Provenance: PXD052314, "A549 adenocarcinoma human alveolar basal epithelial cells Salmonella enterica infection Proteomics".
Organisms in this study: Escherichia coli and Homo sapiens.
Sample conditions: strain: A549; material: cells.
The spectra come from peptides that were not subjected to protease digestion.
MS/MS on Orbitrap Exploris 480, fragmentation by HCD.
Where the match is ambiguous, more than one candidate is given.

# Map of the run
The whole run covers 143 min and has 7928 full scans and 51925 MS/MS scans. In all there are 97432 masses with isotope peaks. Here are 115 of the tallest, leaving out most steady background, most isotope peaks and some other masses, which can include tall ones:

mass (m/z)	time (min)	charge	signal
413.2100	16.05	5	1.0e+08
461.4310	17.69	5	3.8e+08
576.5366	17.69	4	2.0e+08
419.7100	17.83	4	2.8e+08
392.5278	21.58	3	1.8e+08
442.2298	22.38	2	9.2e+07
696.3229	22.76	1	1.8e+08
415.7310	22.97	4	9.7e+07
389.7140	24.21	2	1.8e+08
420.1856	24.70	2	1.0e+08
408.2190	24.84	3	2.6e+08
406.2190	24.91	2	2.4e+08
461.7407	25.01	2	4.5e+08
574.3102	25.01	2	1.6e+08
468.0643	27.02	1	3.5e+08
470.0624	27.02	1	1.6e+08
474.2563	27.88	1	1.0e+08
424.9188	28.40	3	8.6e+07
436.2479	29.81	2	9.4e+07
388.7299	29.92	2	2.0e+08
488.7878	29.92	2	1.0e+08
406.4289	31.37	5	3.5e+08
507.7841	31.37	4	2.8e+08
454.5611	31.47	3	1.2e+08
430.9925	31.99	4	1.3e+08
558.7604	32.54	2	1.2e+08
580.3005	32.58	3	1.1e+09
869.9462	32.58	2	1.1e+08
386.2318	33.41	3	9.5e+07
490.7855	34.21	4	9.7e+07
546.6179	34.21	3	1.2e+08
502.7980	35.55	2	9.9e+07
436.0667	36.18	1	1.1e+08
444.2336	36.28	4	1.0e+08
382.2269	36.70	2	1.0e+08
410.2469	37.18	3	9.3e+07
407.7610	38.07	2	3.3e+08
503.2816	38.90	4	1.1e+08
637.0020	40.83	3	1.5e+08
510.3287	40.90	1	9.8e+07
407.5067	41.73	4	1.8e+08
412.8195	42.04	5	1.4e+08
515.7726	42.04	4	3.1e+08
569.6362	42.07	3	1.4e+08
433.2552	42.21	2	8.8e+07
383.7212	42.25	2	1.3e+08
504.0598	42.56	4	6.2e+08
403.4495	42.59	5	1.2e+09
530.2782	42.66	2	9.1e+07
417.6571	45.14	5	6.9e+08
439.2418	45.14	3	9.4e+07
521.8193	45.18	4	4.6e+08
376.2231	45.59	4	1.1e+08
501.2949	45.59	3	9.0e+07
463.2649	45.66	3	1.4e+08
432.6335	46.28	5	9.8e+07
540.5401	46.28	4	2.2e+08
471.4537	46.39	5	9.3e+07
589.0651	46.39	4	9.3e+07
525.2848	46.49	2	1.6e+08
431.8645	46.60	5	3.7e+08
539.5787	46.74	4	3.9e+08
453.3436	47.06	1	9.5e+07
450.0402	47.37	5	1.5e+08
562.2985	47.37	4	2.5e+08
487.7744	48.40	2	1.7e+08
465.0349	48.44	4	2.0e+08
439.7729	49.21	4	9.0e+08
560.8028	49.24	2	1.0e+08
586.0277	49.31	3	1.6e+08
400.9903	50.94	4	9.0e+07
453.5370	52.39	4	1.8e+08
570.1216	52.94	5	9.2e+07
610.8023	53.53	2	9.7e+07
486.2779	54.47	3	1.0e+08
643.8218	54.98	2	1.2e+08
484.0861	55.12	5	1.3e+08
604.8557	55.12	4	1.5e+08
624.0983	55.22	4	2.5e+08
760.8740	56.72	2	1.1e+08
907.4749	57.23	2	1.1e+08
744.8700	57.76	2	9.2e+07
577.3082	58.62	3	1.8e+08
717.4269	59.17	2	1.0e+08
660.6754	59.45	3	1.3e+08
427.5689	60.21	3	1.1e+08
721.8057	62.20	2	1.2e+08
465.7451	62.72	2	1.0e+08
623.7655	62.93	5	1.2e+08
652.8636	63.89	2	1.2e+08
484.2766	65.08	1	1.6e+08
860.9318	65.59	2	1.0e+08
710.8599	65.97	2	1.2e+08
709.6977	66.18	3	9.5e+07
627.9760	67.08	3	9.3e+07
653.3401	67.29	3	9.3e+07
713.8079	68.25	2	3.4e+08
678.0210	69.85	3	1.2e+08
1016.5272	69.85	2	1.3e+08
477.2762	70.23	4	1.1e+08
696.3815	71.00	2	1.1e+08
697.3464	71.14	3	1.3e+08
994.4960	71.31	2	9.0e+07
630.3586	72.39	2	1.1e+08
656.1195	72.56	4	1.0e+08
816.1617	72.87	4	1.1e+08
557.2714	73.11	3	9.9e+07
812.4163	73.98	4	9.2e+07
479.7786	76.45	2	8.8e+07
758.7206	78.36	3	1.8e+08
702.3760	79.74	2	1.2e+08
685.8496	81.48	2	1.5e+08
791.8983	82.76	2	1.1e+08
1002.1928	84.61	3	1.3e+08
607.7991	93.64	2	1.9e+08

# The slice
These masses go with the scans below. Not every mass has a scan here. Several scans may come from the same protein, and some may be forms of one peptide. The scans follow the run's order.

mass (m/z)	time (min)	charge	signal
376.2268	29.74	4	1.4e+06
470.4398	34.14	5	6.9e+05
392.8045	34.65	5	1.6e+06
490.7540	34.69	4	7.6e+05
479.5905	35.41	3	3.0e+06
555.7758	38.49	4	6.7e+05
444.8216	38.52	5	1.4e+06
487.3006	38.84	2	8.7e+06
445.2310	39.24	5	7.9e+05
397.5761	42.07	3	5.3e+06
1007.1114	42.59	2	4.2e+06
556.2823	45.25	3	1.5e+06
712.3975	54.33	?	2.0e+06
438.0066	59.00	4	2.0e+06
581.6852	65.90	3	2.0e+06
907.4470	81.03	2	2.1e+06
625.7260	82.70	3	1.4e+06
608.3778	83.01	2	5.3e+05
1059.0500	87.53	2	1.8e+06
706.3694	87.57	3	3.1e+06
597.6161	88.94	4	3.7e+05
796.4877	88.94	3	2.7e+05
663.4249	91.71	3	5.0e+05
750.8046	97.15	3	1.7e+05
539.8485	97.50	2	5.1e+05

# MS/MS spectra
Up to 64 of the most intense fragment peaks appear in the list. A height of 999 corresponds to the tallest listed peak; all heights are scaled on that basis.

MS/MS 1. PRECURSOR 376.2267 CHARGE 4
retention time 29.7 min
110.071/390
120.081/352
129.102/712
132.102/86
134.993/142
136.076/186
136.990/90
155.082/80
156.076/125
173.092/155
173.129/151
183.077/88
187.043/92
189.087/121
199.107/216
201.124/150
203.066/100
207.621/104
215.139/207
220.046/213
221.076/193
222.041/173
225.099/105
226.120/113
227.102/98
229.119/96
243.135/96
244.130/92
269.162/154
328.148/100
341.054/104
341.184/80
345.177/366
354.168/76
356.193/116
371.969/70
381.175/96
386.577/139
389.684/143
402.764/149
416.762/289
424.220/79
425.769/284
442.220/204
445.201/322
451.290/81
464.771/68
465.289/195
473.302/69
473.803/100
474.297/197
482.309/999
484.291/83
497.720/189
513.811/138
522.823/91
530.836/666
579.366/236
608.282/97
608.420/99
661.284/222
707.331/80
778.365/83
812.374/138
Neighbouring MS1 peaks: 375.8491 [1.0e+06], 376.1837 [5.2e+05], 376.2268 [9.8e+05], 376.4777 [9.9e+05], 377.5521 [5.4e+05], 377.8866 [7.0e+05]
Explained peaks: [(110.071, "H immonium"), (132.102, "y1"), (173.092, "b3 2+"), (226.120, "b2-H2O"), (227.102, "b2-NH3"), (244.130, "b2"), (269.162, "y2"), (328.148, "b3-NH3"), (345.177, "b3"), (356.193, "y3"), (371.969, "prec-NH3 4+"), (386.577, "y10 3+"), (424.220, "b4-H2O"), (473.302, "y8-H2O 2+"), (473.803, "y8-NH3 2+"), (482.309, "y8 2+"), (484.291, "y4"), (530.836, "y9 2+"), (579.366, "y10 2+")]
First choice: KDTPPPRLIKSHL, probability 0.99
From: Sulfotransferase 1A3 (SULT1A3, P0DMM9)

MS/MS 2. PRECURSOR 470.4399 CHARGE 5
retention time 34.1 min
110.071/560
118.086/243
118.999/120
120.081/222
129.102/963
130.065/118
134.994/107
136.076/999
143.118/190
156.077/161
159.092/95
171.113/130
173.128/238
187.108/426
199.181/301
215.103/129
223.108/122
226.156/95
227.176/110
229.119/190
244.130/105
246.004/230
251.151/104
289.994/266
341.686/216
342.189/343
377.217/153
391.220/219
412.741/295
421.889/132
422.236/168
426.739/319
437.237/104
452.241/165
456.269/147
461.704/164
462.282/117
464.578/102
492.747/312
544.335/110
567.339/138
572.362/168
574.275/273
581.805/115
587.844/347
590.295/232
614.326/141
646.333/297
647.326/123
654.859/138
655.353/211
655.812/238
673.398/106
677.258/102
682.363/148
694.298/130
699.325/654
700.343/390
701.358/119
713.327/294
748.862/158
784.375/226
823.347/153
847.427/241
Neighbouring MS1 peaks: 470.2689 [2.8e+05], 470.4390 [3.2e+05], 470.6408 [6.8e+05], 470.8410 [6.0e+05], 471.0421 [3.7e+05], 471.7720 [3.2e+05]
Explained peaks: [(110.071, "H immonium"), (120.081, "F immonium"), (129.102, "y1-H2O"), (136.076, "Y immonium"), (341.686, "b6 2+"), (342.189, "b3"), (391.220, "b7 2+"), (426.739, "b8 2+"), (492.747, "y7 2+"), (567.339, "b5"), (574.275, "y8 2+"), (655.812, "y9 2+"), (682.363, "b6"), (699.325, "y10 2+"), (748.862, "y11 2+"), (784.375, "y12 2+"), (847.427, "y6")]
First choice: ARNPKDVAVSYYHFHRMEK, probability 0.99
From: Sulfotransferase 1A3 (SULT1A3, P0DMM9)

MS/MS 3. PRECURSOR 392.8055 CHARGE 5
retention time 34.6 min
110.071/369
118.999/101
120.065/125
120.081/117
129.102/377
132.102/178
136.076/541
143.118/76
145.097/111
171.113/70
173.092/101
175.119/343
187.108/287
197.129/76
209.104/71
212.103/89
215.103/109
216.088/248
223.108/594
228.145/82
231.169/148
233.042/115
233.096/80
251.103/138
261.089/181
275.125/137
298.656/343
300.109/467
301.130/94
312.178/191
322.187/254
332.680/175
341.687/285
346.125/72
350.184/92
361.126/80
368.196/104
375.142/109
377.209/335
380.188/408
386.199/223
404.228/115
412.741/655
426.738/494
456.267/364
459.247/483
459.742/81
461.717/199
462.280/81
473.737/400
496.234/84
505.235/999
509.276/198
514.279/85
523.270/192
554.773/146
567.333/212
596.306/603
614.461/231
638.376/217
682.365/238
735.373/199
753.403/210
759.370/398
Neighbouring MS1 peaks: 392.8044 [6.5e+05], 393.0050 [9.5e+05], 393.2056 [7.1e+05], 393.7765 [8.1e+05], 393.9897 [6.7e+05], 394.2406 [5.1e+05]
Against scan 2, the neutral mass is about 388.17 Da lighter. The peaks in common include that scan's b5, b6, b6 2+ and b8 2+. Shifted by that mass, divided by the ion's charge: that scan's y6 to 459.247 (y3 here), y7 2+ to 298.656 (y4 2+ here), y8 2+ to 380.188 (y5 2+ here), y9 2+ to 461.717 (y6 2+ here), y10 2+ to 505.235 (y7 2+ here).
Explained peaks: [(110.071, "H immonium"), (120.081, "F immonium"), (136.076, "Y immonium"), (143.118, "int. VA-CO"), (171.113, "int. VA"), (175.119, "y1"), (187.108, "int. VS"), (212.103, "int. NP"), (215.103, "int. DV"), (223.108, "int. SY-CO"), (228.145, "b2"), (251.103, "int. SY"), (298.656, "y4 2+"), (301.130, "int. YH"), (312.178, "y2"), (332.680, "b6-H2O 2+"), (341.687, "b6 2+"), (380.188, "y5 2+"), (426.738, "b8 2+"), (459.247, "y3"), (461.717, "y6 2+"), (496.234, "y7-H2O 2+"), (505.235, "y7 2+"), (554.773, "y8 2+"), (567.333, "b5"), (596.306, "y4"), (682.365, "b6"), (759.370, "y5")]
First choice: ARNPKDVAVSYYHFHR, probability 0.98
From: Sulfotransferase 1A3 (SULT1A3, P0DMM9)

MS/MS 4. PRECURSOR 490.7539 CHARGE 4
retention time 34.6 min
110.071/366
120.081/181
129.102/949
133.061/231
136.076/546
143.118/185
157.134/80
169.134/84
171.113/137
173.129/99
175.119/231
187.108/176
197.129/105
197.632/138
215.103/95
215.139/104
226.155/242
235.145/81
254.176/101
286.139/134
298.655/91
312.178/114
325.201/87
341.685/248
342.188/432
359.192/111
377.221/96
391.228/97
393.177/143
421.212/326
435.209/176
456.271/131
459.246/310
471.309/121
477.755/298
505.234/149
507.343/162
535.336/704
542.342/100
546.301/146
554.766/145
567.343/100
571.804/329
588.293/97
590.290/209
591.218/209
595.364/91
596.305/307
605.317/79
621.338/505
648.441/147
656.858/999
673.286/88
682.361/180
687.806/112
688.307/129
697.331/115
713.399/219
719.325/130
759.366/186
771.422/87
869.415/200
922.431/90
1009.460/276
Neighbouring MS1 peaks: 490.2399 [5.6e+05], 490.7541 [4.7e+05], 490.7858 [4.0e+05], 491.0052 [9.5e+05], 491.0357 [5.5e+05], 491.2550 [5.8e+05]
Same neutral mass as scan 3, in a different charge state and at about the same time. The peaks in common include that scan's y1, y2, y3, y4, y4 2+, y5, y7 2+ and y8 2+.
Explained peaks: [(110.071, "H immonium"), (120.081, "F immonium"), (136.076, "Y immonium"), (175.119, "y1"), (286.139, "int. DVA"), (298.655, "y4 2+"), (312.178, "y2"), (341.685, "b6 2+"), (342.188, "b3"), (459.246, "y3"), (505.234, "y7 2+"), (554.766, "y8 2+"), (567.343, "b5"), (590.290, "y9 2+"), (596.305, "y4"), (682.361, "b6"), (697.331, "y11 2+"), (759.366, "y5"), (922.431, "y6"), (1009.460, "y7")]
First choice: ARNPKDVAVSYYHFHR, probability 0.99
From: Sulfotransferase 1A3 (SULT1A3, P0DMM9)

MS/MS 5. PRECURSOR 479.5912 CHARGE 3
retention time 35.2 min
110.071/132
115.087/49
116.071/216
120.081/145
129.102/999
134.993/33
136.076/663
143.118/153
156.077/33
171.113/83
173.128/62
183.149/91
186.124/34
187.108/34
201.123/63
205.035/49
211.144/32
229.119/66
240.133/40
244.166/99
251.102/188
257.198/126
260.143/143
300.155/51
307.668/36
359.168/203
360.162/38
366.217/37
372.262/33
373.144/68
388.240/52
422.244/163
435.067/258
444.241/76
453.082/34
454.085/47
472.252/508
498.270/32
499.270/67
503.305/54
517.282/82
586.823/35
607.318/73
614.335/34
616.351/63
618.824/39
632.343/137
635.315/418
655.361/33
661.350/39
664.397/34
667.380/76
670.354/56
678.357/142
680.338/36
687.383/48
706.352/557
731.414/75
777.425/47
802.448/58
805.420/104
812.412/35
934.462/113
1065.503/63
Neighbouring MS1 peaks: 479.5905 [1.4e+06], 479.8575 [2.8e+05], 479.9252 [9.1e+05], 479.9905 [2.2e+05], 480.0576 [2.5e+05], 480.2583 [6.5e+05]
Explained peaks: [(116.071, "y1"), (136.076, "Y immonium"), (143.118, "int. AV-CO"), (171.113, "int. AV"), (201.123, "int. DL-CO"), (229.119, "int. DL"), (244.166, "y2"), (257.198, "int. KK"), (260.143, "int. MK"), (300.155, "int. AVE"), (307.668, "y5-H2O 2+"), (359.168, "b3"), (360.162, "int. VEM"), (372.262, "y3"), (388.240, "int. MKK"), (472.252, "b4"), (503.305, "y4"), (517.282, "int. EMKK"), (607.318, "a5"), (614.335, "y5-H2O"), (632.343, "y5"), (635.315, "b5"), (661.350, "b11 2+"), (678.357, "a6"), (706.352, "b6"), (731.414, "y6"), (777.425, "a7"), (802.448, "y7"), (805.420, "b7"), (934.462, "b8"), (1065.503, "b9")]
First choice: RSDLYAVEMKKP, probability 0.99
From: Omega-amidase NIT2 (NIT2, Q9NQR4)

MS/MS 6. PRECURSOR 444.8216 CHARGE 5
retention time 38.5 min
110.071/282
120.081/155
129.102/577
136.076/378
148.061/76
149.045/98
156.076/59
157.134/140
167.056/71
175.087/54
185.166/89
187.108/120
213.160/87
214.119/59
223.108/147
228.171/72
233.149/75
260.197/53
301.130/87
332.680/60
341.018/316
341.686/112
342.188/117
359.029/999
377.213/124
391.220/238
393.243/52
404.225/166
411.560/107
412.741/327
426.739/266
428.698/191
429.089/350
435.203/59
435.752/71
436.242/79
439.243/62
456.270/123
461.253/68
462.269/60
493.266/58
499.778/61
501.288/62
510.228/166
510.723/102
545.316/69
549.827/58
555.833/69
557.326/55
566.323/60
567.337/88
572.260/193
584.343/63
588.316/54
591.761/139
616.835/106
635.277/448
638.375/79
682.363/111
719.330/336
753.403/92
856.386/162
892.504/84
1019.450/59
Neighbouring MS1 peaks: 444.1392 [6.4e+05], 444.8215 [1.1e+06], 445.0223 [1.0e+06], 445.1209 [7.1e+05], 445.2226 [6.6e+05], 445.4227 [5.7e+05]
Relative to scan 2, the neutral mass is about 128.09 Da lighter. Recurring here: scan 2's b3, b5, b6, b6 2+, b7 2+ and b8 2+. Shifted by that mass, divided by the ion's charge: that scan's y6 to 719.330 (y5 here), y7 2+ to 428.698 (y6 2+ here), y8 2+ to 510.228 (y7 2+ here), y9 2+ to 591.761 (y8 2+ here), y10 2+ to 635.277 (y9 2+ here).
Explained peaks: [(110.071, "H immonium"), (120.081, "F immonium"), (136.076, "Y immonium"), (148.061, "y1"), (332.680, "b6-H2O 2+"), (341.686, "b6 2+"), (342.188, "b3"), (391.220, "b7 2+"), (426.739, "b8 2+"), (428.698, "y6 2+"), (435.203, "y3"), (439.243, "b4"), (510.228, "y7 2+"), (567.337, "b5"), (572.260, "y4"), (591.761, "y8 2+"), (635.277, "y9 2+"), (682.363, "b6"), (719.330, "y5"), (856.386, "y6"), (1019.450, "y7")]
First choice: ARNPKDVAVSYYHFHRME, probability 0.99
From: Sulfotransferase 1A3 (SULT1A3, P0DMM9)

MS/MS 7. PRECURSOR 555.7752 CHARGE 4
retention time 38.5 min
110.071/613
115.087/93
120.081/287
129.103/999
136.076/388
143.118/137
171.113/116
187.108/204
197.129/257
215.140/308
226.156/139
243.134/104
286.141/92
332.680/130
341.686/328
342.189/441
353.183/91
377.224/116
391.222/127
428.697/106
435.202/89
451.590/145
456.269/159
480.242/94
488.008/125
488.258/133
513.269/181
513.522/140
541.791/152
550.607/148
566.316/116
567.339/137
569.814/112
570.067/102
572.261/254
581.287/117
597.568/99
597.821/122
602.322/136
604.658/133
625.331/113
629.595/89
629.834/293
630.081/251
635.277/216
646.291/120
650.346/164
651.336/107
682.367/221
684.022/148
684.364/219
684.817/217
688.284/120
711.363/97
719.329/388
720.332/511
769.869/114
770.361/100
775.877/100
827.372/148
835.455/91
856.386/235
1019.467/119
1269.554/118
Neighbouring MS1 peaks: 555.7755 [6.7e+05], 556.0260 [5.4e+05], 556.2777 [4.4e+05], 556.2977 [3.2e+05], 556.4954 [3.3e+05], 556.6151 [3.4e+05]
The same neutral mass as scan 6, at another charge and at about the same time. The peaks in common include scan 6's b7 2+, y3, y4, y5, y6, y6 2+, y7 and y9 2+.
Explained peaks: [(110.071, "H immonium"), (120.081, "F immonium"), (136.076, "Y immonium"), (143.118, "int. VA-CO"), (171.113, "int. VA"), (187.108, "int. VS"), (226.156, "int. PK"), (286.141, "int. DVA"), (332.680, "b6-H2O 2+"), (341.686, "b6 2+"), (342.189, "b3"), (391.222, "b7 2+"), (428.697, "y6 2+"), (435.202, "y3"), (567.339, "b5"), (572.261, "y4"), (635.277, "y9 2+"), (682.367, "b6"), (684.817, "y10 2+"), (719.329, "y5"), (720.332, "y11 2+"), (769.869, "y12 2+"), (827.372, "y13 2+"), (835.455, "b8-NH3"), (856.386, "y6"), (1019.467, "y7"), (1269.554, "y9")]
First choice: ARNPKDVAVSYYHFHRME, probability 0.99
From: Sulfotransferase 1A3 (SULT1A3, P0DMM9)

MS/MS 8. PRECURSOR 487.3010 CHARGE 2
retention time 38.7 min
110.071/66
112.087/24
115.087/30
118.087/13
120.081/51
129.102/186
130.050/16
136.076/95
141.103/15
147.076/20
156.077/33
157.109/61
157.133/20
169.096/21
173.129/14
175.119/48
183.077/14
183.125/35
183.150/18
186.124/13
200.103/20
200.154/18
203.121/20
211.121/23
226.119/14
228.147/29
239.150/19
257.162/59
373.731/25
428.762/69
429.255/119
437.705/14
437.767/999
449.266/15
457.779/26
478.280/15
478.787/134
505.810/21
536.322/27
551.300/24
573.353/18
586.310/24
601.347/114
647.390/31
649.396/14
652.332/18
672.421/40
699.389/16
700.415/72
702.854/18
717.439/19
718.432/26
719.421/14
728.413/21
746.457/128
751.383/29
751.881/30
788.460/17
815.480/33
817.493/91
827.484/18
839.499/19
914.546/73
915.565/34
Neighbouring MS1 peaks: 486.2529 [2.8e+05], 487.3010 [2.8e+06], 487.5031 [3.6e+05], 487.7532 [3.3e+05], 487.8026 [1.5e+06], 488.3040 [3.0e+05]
Explained peaks: [(112.087, "R-NH3 immonium"), (118.087, "y1"), (136.076, "Y immonium"), (200.154, "a2"), (211.121, "b2-NH3"), (228.147, "b2"), (257.162, "y2-NH3"), (373.731, "y6 2+"), (428.762, "b7 2+"), (478.787, "prec-NH3 2+"), (536.322, "y4"), (573.353, "a5"), (601.347, "b5"), (672.421, "a6"), (700.415, "b6"), (746.457, "y6"), (817.493, "y7")]
First choice: RAPIYVRV, probability 0.99
From: Sulfotransferase 1A3 (SULT1A3, P0DMM9)

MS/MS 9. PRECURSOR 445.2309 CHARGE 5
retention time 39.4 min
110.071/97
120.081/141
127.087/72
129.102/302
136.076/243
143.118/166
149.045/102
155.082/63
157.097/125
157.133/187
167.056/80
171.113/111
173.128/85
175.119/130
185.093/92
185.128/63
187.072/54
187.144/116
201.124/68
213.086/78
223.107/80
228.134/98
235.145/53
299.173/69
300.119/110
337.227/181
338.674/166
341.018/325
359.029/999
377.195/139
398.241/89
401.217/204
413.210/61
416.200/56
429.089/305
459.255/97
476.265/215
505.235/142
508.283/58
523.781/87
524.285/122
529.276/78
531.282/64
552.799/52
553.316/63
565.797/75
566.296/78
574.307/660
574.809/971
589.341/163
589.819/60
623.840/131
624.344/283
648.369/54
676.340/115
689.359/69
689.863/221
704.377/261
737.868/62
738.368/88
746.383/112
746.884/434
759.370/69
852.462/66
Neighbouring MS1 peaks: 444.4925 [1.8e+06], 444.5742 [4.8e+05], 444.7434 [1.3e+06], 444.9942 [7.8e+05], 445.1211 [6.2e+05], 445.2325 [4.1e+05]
Compared with scan 3, this peptide measures about 262.13 Da heavier. Recurring here: scan 3's y1, y3, y5 and y7 2+.
Explained peaks: [(110.071, "H immonium"), (120.081, "F immonium"), (136.076, "Y immonium"), (175.119, "y1"), (235.145, "a2"), (459.255, "y3"), (505.235, "y7 2+"), (759.370, "y5")]
First choice: YVARNPKDVAVSYYHFHR, probability 0.60
From: Sulfotransferase 1A3 (SULT1A3, P0DMM9), if the peptide is right
Likely co-fragmented peptide: SPDLVVCR (2+), giving b2 185.093, b3 300.119, y3 377.195, y4 476.265, y6 704.377

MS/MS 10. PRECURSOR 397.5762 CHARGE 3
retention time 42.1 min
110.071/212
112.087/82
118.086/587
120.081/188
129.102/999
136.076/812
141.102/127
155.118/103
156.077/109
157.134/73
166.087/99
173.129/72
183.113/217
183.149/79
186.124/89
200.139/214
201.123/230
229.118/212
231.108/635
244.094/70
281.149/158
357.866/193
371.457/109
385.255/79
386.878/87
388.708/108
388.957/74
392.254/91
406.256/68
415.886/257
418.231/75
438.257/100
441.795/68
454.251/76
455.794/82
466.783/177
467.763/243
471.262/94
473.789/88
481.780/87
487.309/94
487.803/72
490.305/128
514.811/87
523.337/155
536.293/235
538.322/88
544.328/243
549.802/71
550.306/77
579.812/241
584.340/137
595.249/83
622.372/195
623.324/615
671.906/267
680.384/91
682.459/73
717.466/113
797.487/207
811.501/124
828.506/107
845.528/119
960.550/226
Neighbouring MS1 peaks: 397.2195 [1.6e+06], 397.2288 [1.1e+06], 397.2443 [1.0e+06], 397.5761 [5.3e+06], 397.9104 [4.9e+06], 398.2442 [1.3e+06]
Explained peaks: [(118.086, "y1"), (136.076, "Y immonium"), (201.123, "a2"), (229.118, "b2"), (281.149, "y2"), (406.256, "b7 2+"), (455.794, "b8 2+"), (490.305, "int. KVVY"), (584.340, "b5"), (811.501, "b7")]
First choice: LDQKVKVVYV, probability 0.99
From: Sulfotransferase 1A3 (SULT1A3, P0DMM9) (or a close relative)

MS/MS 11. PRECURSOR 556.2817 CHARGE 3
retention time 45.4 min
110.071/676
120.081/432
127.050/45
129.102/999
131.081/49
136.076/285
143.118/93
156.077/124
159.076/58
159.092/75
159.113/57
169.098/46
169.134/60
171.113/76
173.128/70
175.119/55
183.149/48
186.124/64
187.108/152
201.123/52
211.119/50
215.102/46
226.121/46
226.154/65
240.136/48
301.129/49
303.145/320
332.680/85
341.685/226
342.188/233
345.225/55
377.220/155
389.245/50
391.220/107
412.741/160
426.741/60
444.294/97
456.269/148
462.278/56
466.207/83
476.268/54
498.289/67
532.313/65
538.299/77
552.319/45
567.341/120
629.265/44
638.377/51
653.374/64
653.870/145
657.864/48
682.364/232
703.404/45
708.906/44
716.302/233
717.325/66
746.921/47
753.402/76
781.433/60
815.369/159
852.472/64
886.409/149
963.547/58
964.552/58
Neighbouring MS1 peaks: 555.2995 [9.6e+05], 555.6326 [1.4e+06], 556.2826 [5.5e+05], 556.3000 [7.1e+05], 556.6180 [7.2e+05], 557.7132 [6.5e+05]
Relative to scan 4, the neutral mass is about 293.16 Da lighter. The peaks in common include that scan's b3, b5, b6 and b6 2+. Moved by the same mass: scan 4's y4 to 303.145 (y2 here), y5 to 466.207 (y3 here), y6 to 629.265 (y4 here), y7 to 716.302 (y5 here).
Explained peaks: [(110.071, "H immonium"), (120.081, "F immonium"), (136.076, "Y immonium"), (143.118, "int. VA-CO"), (159.113, "int. VS-CO"), (169.098, "int. VS-H2O"), (171.113, "int. VA"), (187.108, "int. VS"), (211.119, "b2-NH3"), (215.102, "int. DV"), (226.154, "int. PK"), (301.129, "int. YH"), (303.145, "y2"), (332.680, "b6-H2O 2+"), (341.685, "b6 2+"), (342.188, "b3"), (391.220, "b7 2+"), (426.741, "b8 2+"), (466.207, "y3"), (476.268, "b9 2+"), (567.341, "b5"), (629.265, "y4"), (682.364, "b6"), (716.302, "y5"), (781.433, "b7"), (815.369, "y6"), (852.472, "b8"), (886.409, "y7")]
First choice: ARNPKDVAVSYYHF, probability 0.99
From: Sulfotransferase 1A3 (SULT1A3, P0DMM9)

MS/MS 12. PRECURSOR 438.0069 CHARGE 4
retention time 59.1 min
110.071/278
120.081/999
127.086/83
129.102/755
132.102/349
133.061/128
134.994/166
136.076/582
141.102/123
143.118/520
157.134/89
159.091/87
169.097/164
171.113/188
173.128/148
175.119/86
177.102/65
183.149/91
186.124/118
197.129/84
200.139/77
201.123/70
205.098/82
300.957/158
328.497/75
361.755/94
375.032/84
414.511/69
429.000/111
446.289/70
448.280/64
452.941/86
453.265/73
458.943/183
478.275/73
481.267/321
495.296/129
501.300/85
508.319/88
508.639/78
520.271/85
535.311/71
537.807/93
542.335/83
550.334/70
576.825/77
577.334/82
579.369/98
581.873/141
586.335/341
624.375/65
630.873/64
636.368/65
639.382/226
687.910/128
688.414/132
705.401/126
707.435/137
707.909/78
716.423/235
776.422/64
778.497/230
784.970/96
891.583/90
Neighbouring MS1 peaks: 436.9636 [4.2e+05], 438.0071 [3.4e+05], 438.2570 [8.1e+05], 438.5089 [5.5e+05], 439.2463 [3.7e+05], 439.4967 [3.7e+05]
Explained peaks: [(120.081, "F immonium"), (132.102, "y1"), (136.076, "Y immonium"), (143.118, "a2"), (171.113, "b2"), (177.102, "int. FG-CO"), (200.139, "y3-NH3 2+"), (205.098, "int. FG"), (446.289, "y7 2+"), (458.943, "y12 3+"), (576.825, "b12-H2O 2+"), (579.369, "y4"), (581.873, "y10 2+"), (630.873, "y11-NH3 2+"), (639.382, "y11 2+"), (687.910, "y12 2+"), (688.414, "y12 2+ iso1"), (707.909, "y13-NH3 2+"), (716.423, "y13 2+"), (778.497, "y6"), (891.583, "y7")]
First choice: AVFGPDGTLLAKYRKI, probability 0.99
From: Omega-amidase NIT2 (NIT2, Q9NQR4)

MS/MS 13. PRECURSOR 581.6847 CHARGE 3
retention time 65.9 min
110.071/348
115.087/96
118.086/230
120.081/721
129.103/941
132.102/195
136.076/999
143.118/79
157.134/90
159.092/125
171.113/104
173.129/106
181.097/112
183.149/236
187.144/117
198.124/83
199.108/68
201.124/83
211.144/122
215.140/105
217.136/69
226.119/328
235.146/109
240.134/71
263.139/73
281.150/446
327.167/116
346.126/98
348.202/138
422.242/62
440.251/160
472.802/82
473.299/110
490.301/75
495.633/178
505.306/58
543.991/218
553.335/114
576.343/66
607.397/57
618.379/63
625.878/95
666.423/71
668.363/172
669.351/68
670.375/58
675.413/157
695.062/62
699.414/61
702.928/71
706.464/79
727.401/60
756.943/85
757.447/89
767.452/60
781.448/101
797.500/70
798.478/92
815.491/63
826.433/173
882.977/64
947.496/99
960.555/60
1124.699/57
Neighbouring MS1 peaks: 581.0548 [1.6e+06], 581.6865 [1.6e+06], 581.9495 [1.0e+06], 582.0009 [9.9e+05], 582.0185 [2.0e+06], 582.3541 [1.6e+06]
Relative to scan 10, this peptide measures about 552.33 Da heavier. The peaks in common include scan 10's y1 and y2. Shifted by that mass: that scan's b2 to 781.448 (b7 here).
Explained peaks: [(118.086, "y1"), (136.076, "Y immonium"), (183.149, "a2"), (211.144, "b2"), (263.139, "y2-H2O"), (281.150, "y2"), (327.167, "int. PQT"), (422.242, "b4-H2O"), (440.251, "b4"), (490.301, "int. KVVY"), (543.991, "y14 3+"), (553.335, "b5"), (666.423, "b6"), (668.363, "int. PQTLLD"), (702.928, "y12 2+"), (781.448, "b7"), (815.491, "y14 2+")]
First choice: LPQTLLDQKVKVVYV, probability 0.99
From: Sulfotransferase 1A3 (SULT1A3, P0DMM9) (or a close relative)

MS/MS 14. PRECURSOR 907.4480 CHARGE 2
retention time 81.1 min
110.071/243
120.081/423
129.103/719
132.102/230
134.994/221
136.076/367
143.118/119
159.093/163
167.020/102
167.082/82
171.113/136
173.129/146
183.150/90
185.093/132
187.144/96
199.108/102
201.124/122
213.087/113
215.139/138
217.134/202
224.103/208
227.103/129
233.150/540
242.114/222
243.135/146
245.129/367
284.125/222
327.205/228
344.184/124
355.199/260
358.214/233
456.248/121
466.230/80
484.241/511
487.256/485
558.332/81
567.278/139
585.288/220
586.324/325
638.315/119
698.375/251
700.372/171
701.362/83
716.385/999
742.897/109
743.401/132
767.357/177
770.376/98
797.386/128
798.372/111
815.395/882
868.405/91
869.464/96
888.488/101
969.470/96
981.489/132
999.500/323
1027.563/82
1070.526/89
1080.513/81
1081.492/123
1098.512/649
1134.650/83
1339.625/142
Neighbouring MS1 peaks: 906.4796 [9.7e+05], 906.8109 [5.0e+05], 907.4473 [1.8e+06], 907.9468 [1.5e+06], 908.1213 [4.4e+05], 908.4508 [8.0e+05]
Explained peaks: [(120.081, "F immonium"), (132.102, "y1"), (143.118, "int. GL-CO"), (167.082, "int. PS-H2O"), (171.113, "int. GL"), (185.093, "int. PS"), (199.108, "int. EP-CO"), (213.087, "int. DP"), (215.139, "y2-H2O"), (217.134, "a2"), (224.103, "int. PSG-H2O"), (227.103, "int. EP"), (233.150, "y2"), (242.114, "int. PSG"), (243.135, "int. LE"), (245.129, "b2"), (284.125, "int. PGE"), (344.184, "y3-H2O"), (355.199, "int. PSGL"), (358.214, "b3"), (456.248, "int. LEVN"), (484.241, "int. PSGLE"), (487.256, "b4"), (558.332, "a5"), (585.288, "int. PSGLET"), (586.324, "b5"), (698.375, "y7-H2O"), (700.372, "b6"), (716.385, "y7"), (797.386, "b7-H2O"), (798.372, "b7-NH3"), (815.395, "b7"), (969.470, "b9"), (981.489, "y10-H2O"), (999.500, "y10"), (1081.492, "b10-NH3"), (1098.512, "b10"), (1339.625, "b13")]
First choice: PFLEVNDPGEPSGLETL, probability 0.99
From: Sulfotransferase 1A3 (SULT1A3, P0DMM9)

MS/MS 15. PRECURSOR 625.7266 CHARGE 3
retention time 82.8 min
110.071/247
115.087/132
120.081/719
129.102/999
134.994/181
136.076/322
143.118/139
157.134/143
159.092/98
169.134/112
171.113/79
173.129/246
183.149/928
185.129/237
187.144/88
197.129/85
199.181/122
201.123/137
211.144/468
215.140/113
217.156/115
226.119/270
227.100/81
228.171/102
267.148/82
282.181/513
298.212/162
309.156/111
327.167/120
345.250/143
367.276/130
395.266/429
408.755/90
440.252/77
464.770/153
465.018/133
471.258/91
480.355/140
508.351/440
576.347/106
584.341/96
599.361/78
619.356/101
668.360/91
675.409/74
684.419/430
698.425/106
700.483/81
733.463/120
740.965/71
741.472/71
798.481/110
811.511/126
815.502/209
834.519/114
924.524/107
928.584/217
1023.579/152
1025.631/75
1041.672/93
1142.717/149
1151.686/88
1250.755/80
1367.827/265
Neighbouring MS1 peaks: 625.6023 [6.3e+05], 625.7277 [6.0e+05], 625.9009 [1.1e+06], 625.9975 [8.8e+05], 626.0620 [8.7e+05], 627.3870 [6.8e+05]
Explained peaks: [(157.134, "int. LA-CO"), (173.129, "y3 2+"), (183.149, "a2"), (185.129, "int. LA"), (187.144, "int. TL-CO"), (197.129, "int. TL-H2O"), (211.144, "b2"), (215.140, "int. TL"), (217.156, "y2"), (226.119, "int. PQ"), (228.171, "int. KV"), (282.181, "b3"), (298.212, "int. LAL"), (309.156, "int. PQT-H2O"), (327.167, "int. PQT"), (345.250, "y3"), (395.266, "b4"), (440.252, "int. LPQT"), (471.258, "int. DQKV"), (480.355, "a5"), (508.351, "b5"), (668.360, "int. PQTLLD"), (675.409, "y12-H2O 2+"), (684.419, "y12 2+"), (733.463, "b7"), (740.965, "y13 2+"), (741.472, "y13 2+ iso1"), (798.481, "y7-NH3"), (815.502, "y7"), (928.584, "y8"), (1041.672, "y9"), (1142.717, "y10"), (1367.827, "y12")]
First choice: PLALLPQTLLDQKVKVV, probability 0.99
From: Sulfotransferase 1A3 (SULT1A3, P0DMM9) (or a close relative)

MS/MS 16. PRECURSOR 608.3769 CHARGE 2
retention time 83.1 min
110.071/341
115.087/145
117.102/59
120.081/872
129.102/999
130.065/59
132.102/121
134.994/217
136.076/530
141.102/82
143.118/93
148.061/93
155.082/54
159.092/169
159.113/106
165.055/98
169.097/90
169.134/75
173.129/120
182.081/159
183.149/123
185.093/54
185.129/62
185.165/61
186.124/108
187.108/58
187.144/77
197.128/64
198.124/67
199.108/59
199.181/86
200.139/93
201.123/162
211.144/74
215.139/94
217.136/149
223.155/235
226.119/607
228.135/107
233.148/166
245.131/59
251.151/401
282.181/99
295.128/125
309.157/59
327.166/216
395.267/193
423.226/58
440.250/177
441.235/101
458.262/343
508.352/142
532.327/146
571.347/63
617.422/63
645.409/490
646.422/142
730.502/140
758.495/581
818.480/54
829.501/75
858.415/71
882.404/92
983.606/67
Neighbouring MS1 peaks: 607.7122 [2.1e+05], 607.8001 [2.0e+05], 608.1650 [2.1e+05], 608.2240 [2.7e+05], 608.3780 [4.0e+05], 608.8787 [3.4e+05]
Explained peaks: [(110.071, "H immonium"), (132.102, "y1"), (215.139, "y2-H2O"), (223.155, "a2"), (233.148, "y2"), (251.151, "b2"), (282.181, "int. PLA"), (309.157, "int. PQT-H2O"), (327.166, "int. PQT"), (395.267, "int. LPLA"), (440.250, "y4-H2O"), (441.235, "y4-NH3"), (458.262, "y4"), (508.352, "int. PLALL"), (532.327, "b5"), (571.347, "y5"), (645.409, "b6"), (730.502, "a7"), (758.495, "b7"), (983.606, "b9")]
First choice: HLPLALLPQTL, probability 0.99
From: Sulfotransferase 1A3 (SULT1A3, P0DMM9) (or a close relative)

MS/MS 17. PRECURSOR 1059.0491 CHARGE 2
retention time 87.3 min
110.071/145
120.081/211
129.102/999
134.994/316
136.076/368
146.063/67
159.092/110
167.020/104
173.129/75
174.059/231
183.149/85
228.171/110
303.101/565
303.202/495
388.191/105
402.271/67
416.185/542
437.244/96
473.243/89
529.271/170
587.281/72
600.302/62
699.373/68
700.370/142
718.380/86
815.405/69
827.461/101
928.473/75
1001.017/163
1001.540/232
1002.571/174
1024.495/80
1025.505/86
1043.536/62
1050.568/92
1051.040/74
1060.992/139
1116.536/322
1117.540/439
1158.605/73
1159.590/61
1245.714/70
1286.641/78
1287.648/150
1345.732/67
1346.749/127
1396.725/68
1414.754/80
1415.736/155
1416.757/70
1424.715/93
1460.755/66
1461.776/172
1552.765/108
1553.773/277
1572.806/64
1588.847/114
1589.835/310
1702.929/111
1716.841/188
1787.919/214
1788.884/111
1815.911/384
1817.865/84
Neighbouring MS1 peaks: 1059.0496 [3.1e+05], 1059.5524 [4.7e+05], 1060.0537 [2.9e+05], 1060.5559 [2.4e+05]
Explained peaks: [(136.076, "Y immonium"), (146.063, "a1"), (174.059, "b1"), (303.101, "b2"), (303.202, "y3"), (388.191, "a3"), (402.271, "y4"), (416.185, "b3"), (529.271, "b4"), (600.302, "int. PPLEY"), (699.373, "int. PPLEYV"), (1116.536, "b9"), (1117.540, "b9 iso1"), (1552.765, "b13"), (1588.847, "y14")]
First choice: [Acetyl]-MELIQDTSRPPLEYVKGV, probability 0.99
From: Sulfotransferase 1A3 (SULT1A3, P0DMM9) (or a close relative)

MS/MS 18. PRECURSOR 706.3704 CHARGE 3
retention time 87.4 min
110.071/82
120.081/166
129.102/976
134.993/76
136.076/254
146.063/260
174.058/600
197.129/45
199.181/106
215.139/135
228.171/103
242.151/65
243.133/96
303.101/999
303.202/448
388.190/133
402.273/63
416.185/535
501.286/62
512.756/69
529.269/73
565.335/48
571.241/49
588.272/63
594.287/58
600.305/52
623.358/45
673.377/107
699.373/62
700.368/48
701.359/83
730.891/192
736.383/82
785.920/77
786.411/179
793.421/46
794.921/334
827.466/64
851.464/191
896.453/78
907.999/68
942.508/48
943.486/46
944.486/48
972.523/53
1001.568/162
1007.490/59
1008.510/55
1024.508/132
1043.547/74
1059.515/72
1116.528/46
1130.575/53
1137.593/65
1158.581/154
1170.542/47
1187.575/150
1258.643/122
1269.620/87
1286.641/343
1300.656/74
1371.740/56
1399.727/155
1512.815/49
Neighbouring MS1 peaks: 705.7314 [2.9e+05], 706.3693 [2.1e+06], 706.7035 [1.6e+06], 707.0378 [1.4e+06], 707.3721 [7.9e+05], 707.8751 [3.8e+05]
The same neutral mass as scan 17, at another charge and at about the same time. Recurring here: scan 17's b1, b2, b3, b4, b9, y3 and y4.
Explained peaks: [(136.076, "Y immonium"), (146.063, "a1"), (174.058, "b1"), (215.139, "int. EL-CO"), (228.171, "int. VK"), (242.151, "int. IQ"), (243.133, "int. EL"), (303.101, "b2"), (303.202, "y3"), (388.190, "a3"), (402.273, "y4"), (416.185, "b3"), (501.286, "y9 2+"), (529.269, "b4"), (565.335, "y5"), (600.305, "int. PPLEY"), (673.377, "y12 2+"), (699.373, "int. PPLEYV"), (700.368, "prec-H2O 3+"), (730.891, "y13 2+"), (785.920, "y14-H2O 2+"), (786.411, "y14-NH3 2+"), (794.921, "y14 2+"), (851.464, "y15 2+"), (907.999, "y16 2+"), (972.523, "y17 2+"), (1001.568, "y9"), (1116.528, "b9")]
First choice: [Acetyl]-MELIQDTSRPPLEYVKGV, probability 0.99
From: Sulfotransferase 1A3 (SULT1A3, P0DMM9) (or a close relative)

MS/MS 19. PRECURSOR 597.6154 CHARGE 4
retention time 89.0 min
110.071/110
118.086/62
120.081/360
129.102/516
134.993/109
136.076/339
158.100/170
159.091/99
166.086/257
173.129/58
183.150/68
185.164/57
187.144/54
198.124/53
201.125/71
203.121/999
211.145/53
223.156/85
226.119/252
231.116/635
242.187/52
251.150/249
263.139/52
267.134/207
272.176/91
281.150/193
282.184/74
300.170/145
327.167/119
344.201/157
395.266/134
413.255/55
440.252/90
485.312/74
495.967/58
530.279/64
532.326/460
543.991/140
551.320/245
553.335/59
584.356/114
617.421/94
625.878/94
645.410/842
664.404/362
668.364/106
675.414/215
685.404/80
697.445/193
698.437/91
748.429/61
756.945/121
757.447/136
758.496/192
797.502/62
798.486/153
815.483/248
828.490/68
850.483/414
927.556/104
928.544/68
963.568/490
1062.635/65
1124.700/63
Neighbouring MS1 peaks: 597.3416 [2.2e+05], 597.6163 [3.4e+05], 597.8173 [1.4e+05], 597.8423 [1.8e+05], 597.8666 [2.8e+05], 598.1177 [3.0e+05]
Against scan 13, the neutral mass is about 644.40 Da heavier. Shared peaks include that scan's y1, y2, y14 2+ and y14 3+.
Explained peaks: [(110.071, "H immonium"), (118.086, "y1"), (136.076, "Y immonium"), (223.156, "a2"), (251.150, "b2"), (263.139, "y2-H2O"), (281.150, "y2"), (282.184, "int. PLA"), (327.167, "int. PQT"), (395.266, "int. LPLA"), (440.252, "int. LPQT"), (532.326, "b5"), (543.991, "y14 3+"), (553.335, "int. PQTLL"), (645.410, "b6"), (668.364, "int. PQTLLD"), (758.496, "b7"), (815.483, "y14 2+")]
First choice: HLPLALLPQTLLDQKVKVVYV, probability 0.90
From: Sulfotransferase 1A3 (SULT1A3, P0DMM9) (or a close relative)
Likely co-fragmented peptide: MVLWLKGVTF (2+), giving y1 166.086, b2 231.116, y2 267.134, b3 344.201, b4 530.279, y5 551.320, y6 664.404, y7 850.483, b8 927.556, y8 963.568, y9 1062.635

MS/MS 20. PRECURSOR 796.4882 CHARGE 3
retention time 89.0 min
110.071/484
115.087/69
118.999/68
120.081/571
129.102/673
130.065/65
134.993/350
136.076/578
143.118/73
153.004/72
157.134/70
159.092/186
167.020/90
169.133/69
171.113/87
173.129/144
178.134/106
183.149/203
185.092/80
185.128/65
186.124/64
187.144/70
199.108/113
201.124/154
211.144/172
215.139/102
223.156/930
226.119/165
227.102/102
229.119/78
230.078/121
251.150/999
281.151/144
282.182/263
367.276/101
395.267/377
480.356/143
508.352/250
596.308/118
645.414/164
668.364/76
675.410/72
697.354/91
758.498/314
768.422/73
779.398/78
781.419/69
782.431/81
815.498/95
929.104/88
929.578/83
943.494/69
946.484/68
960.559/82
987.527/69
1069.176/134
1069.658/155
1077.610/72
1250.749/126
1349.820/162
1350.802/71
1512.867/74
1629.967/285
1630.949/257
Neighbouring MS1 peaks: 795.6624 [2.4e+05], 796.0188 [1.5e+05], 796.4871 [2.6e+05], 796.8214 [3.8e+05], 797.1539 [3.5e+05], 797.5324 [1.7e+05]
The same neutral mass as scan 19, in a different charge state and at about the same time. Recurring here: scan 19's b2, b6, b7, y2 and y14 2+.
Explained peaks: [(110.071, "H immonium"), (136.076, "Y immonium"), (223.156, "a2"), (251.150, "b2"), (281.151, "y2"), (282.182, "int. PLA"), (395.267, "int. LPLA"), (508.352, "int. PLALL"), (645.414, "b6"), (668.364, "int. PQTLLD"), (758.498, "b7"), (815.498, "y14 2+"), (1069.176, "y19 2+"), (1629.967, "y14")]
First choice: HLPLALLPQTLLDQKVKVVYV, probability 0.90
From: Sulfotransferase 1A3 (SULT1A3, P0DMM9) (or a close relative)

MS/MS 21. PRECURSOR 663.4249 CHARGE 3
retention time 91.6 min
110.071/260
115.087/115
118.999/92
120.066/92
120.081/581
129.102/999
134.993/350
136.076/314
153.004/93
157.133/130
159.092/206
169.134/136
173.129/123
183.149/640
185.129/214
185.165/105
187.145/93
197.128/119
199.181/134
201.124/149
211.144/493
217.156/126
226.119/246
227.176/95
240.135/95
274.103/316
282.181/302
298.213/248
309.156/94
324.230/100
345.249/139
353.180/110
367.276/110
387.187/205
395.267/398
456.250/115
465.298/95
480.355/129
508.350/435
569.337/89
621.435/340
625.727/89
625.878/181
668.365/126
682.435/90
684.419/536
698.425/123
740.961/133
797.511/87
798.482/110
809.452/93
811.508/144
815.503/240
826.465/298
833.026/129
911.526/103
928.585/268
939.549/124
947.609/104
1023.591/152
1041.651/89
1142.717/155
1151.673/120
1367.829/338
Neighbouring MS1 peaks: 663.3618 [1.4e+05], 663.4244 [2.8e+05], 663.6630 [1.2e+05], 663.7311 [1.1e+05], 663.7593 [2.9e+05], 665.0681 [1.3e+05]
Compared with scan 15, the neutral mass is about 113.09 Da heavier. Shared peaks include scan 15's y3, y3 2+, y7, y8, y10, y12, y12 2+ and y13 2+. Shifted by that mass: that scan's b3 to 395.267 (b4 here), b4 to 508.350 (b5 here), b5 to 621.435 (b6 here).
Explained peaks: [(173.129, "y3 2+"), (183.149, "a2"), (211.144, "b2"), (217.156, "y2"), (282.181, "int. PLA"), (298.213, "int. LAL"), (324.230, "b3"), (345.249, "y3"), (395.267, "b4"), (480.355, "a5"), (508.350, "b5"), (621.435, "b6"), (625.727, "y17 3+"), (668.365, "int. PQTLLD"), (684.419, "y12 2+"), (740.961, "y13 2+"), (797.511, "y14 2+"), (798.482, "y7-NH3"), (815.503, "y7"), (833.026, "y15 2+"), (928.585, "y8"), (1142.717, "y10"), (1367.829, "y12")]
First choice: LPLALLPQTLLDQKVKVV, probability 0.99
From: Sulfotransferase 1A3 (SULT1A3, P0DMM9) (or a close relative)

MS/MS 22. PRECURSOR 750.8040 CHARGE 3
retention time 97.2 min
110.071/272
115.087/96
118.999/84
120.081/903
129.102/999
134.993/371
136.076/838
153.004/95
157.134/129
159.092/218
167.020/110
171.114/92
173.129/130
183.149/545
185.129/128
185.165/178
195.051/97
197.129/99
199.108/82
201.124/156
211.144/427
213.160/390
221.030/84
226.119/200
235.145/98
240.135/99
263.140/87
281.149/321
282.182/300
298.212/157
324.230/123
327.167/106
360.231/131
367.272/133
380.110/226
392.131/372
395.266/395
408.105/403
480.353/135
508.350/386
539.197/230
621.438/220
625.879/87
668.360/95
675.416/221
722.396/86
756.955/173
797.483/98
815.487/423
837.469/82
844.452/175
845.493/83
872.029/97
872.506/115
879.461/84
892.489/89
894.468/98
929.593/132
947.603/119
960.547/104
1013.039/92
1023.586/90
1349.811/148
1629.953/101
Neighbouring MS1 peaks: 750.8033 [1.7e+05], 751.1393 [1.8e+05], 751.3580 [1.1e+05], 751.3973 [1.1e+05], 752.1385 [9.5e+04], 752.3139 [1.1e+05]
Compared with scan 20, this peptide measures about 137.05 Da lighter. Shared peaks include scan 20's y2, y14 and y14 2+. Shifted by that mass: scan 20's b6 to 508.350 (b5 here), b7 to 621.438 (b6 here).
Explained peaks: [(136.076, "Y immonium"), (183.149, "a2"), (211.144, "b2"), (263.140, "y2-H2O"), (281.149, "y2"), (282.182, "int. PLA"), (298.212, "int. LAL"), (324.230, "b3"), (327.167, "int. PQT"), (367.272, "a4"), (395.266, "b4"), (480.353, "a5"), (508.350, "b5"), (621.438, "b6"), (668.360, "int. PQTLLD"), (815.487, "y14 2+"), (872.029, "y15 2+"), (929.593, "b9-H2O"), (947.603, "b9"), (1629.953, "y14")]
First choice: LPLALLPQTLLDQKVKVVYV, probability 0.90
From: Sulfotransferase 1A3 (SULT1A3, P0DMM9) (or a close relative)

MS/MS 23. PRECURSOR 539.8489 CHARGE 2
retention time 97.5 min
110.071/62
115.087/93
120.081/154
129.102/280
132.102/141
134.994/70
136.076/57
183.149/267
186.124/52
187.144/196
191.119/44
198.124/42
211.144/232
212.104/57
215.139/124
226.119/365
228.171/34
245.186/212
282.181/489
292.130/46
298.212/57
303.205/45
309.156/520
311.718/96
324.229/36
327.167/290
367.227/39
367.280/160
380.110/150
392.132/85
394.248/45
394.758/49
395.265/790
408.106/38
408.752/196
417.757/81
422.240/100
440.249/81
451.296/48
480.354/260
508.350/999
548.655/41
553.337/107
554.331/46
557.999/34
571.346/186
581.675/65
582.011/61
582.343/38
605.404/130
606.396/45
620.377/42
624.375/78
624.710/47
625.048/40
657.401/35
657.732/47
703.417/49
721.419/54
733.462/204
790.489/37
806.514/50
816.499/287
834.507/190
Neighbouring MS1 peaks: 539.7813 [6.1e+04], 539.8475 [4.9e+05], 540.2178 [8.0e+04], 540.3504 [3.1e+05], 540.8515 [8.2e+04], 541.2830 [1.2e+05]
Relative to scan 15, this peptide measures about 796.47 Da lighter. Recurring here: that scan's b2, b3, b4, b5 and b7. Moved by the same mass: scan 15's y12 to 571.346 (y5 here).
Explained peaks: [(132.102, "y1"), (183.149, "a2"), (187.144, "int. TL-CO"), (198.124, "int. PQ-CO"), (211.144, "b2"), (215.139, "int. TL"), (226.119, "int. PQ"), (245.186, "y2"), (282.181, "b3"), (298.212, "int. LAL"), (309.156, "int. PQT-H2O"), (324.229, "int. LLP"), (327.167, "int. PQT"), (395.265, "b4"), (440.249, "int. LPQT"), (480.354, "a5"), (508.350, "b5"), (553.337, "y5-H2O"), (571.346, "y5"), (605.404, "b6"), (733.462, "b7"), (806.514, "a8"), (816.499, "b8-H2O"), (834.507, "b8")]
First choice: PLALLPQTLL, probability 0.99
From: Sulfotransferase 1A3 (SULT1A3, P0DMM9) (or a close relative)

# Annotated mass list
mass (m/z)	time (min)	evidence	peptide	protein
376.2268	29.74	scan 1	KDTPPPRLIKSHL	SULT1A3
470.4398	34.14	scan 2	ARNPKDVAVSYYHFHRMEK	SULT1A3
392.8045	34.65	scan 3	ARNPKDVAVSYYHFHR	SULT1A3
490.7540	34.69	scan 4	ARNPKDVAVSYYHFHR	SULT1A3
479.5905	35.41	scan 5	RSDLYAVEMKKP	NIT2
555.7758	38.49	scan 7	ARNPKDVAVSYYHFHRME	SULT1A3
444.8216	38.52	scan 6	ARNPKDVAVSYYHFHRME	SULT1A3
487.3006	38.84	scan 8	RAPIYVRV	SULT1A3
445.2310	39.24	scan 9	YVARNPKDVAVSYYHFHR (uncertain)	SULT1A3, if the peptide is right
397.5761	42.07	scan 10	LDQKVKVVYV	SULT1A3 (or a close relative)
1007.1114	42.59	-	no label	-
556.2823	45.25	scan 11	ARNPKDVAVSYYHF	SULT1A3
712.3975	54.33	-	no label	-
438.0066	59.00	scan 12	AVFGPDGTLLAKYRKI	NIT2
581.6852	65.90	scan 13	LPQTLLDQKVKVVYV	SULT1A3 (or a close relative)
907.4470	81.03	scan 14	PFLEVNDPGEPSGLETL	SULT1A3
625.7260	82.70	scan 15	PLALLPQTLLDQKVKVV	SULT1A3 (or a close relative)
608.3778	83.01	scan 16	HLPLALLPQTL	SULT1A3 (or a close relative)
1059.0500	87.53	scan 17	[Acetyl]-MELIQDTSRPPLEYVKGV	SULT1A3 (or a close relative)
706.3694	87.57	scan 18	[Acetyl]-MELIQDTSRPPLEYVKGV	SULT1A3 (or a close relative)
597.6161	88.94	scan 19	HLPLALLPQTLLDQKVKVVYV	SULT1A3 (or a close relative)
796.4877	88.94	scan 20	HLPLALLPQTLLDQKVKVVYV	SULT1A3 (or a close relative)
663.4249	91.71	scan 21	LPLALLPQTLLDQKVKVV	SULT1A3 (or a close relative)
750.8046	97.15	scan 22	LPLALLPQTLLDQKVKVVYV	SULT1A3 (or a close relative)
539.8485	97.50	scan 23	PLALLPQTLL	SULT1A3 (or a close relative)

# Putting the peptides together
- Scans 1, 2, 3, 4, 6, 7, 8, 10, 11, 13, 14, 15, 16, 17, 18, 19, 20, 21, 22 and 23: 16 peptides of Sulfotransferase 1A3 (SULT1A3, P0DMM9). These scans cover residues 1-18 and 72-147 of its 295 residues. 9 of the peptides could also come from a close relative. Scan 9 may belong here too.
- Scans 5 and 12: 2 peptides of Omega-amidase NIT2 (NIT2, Q9NQR4). These scans cover residues 98-113 and 265-276 of its 276 residues.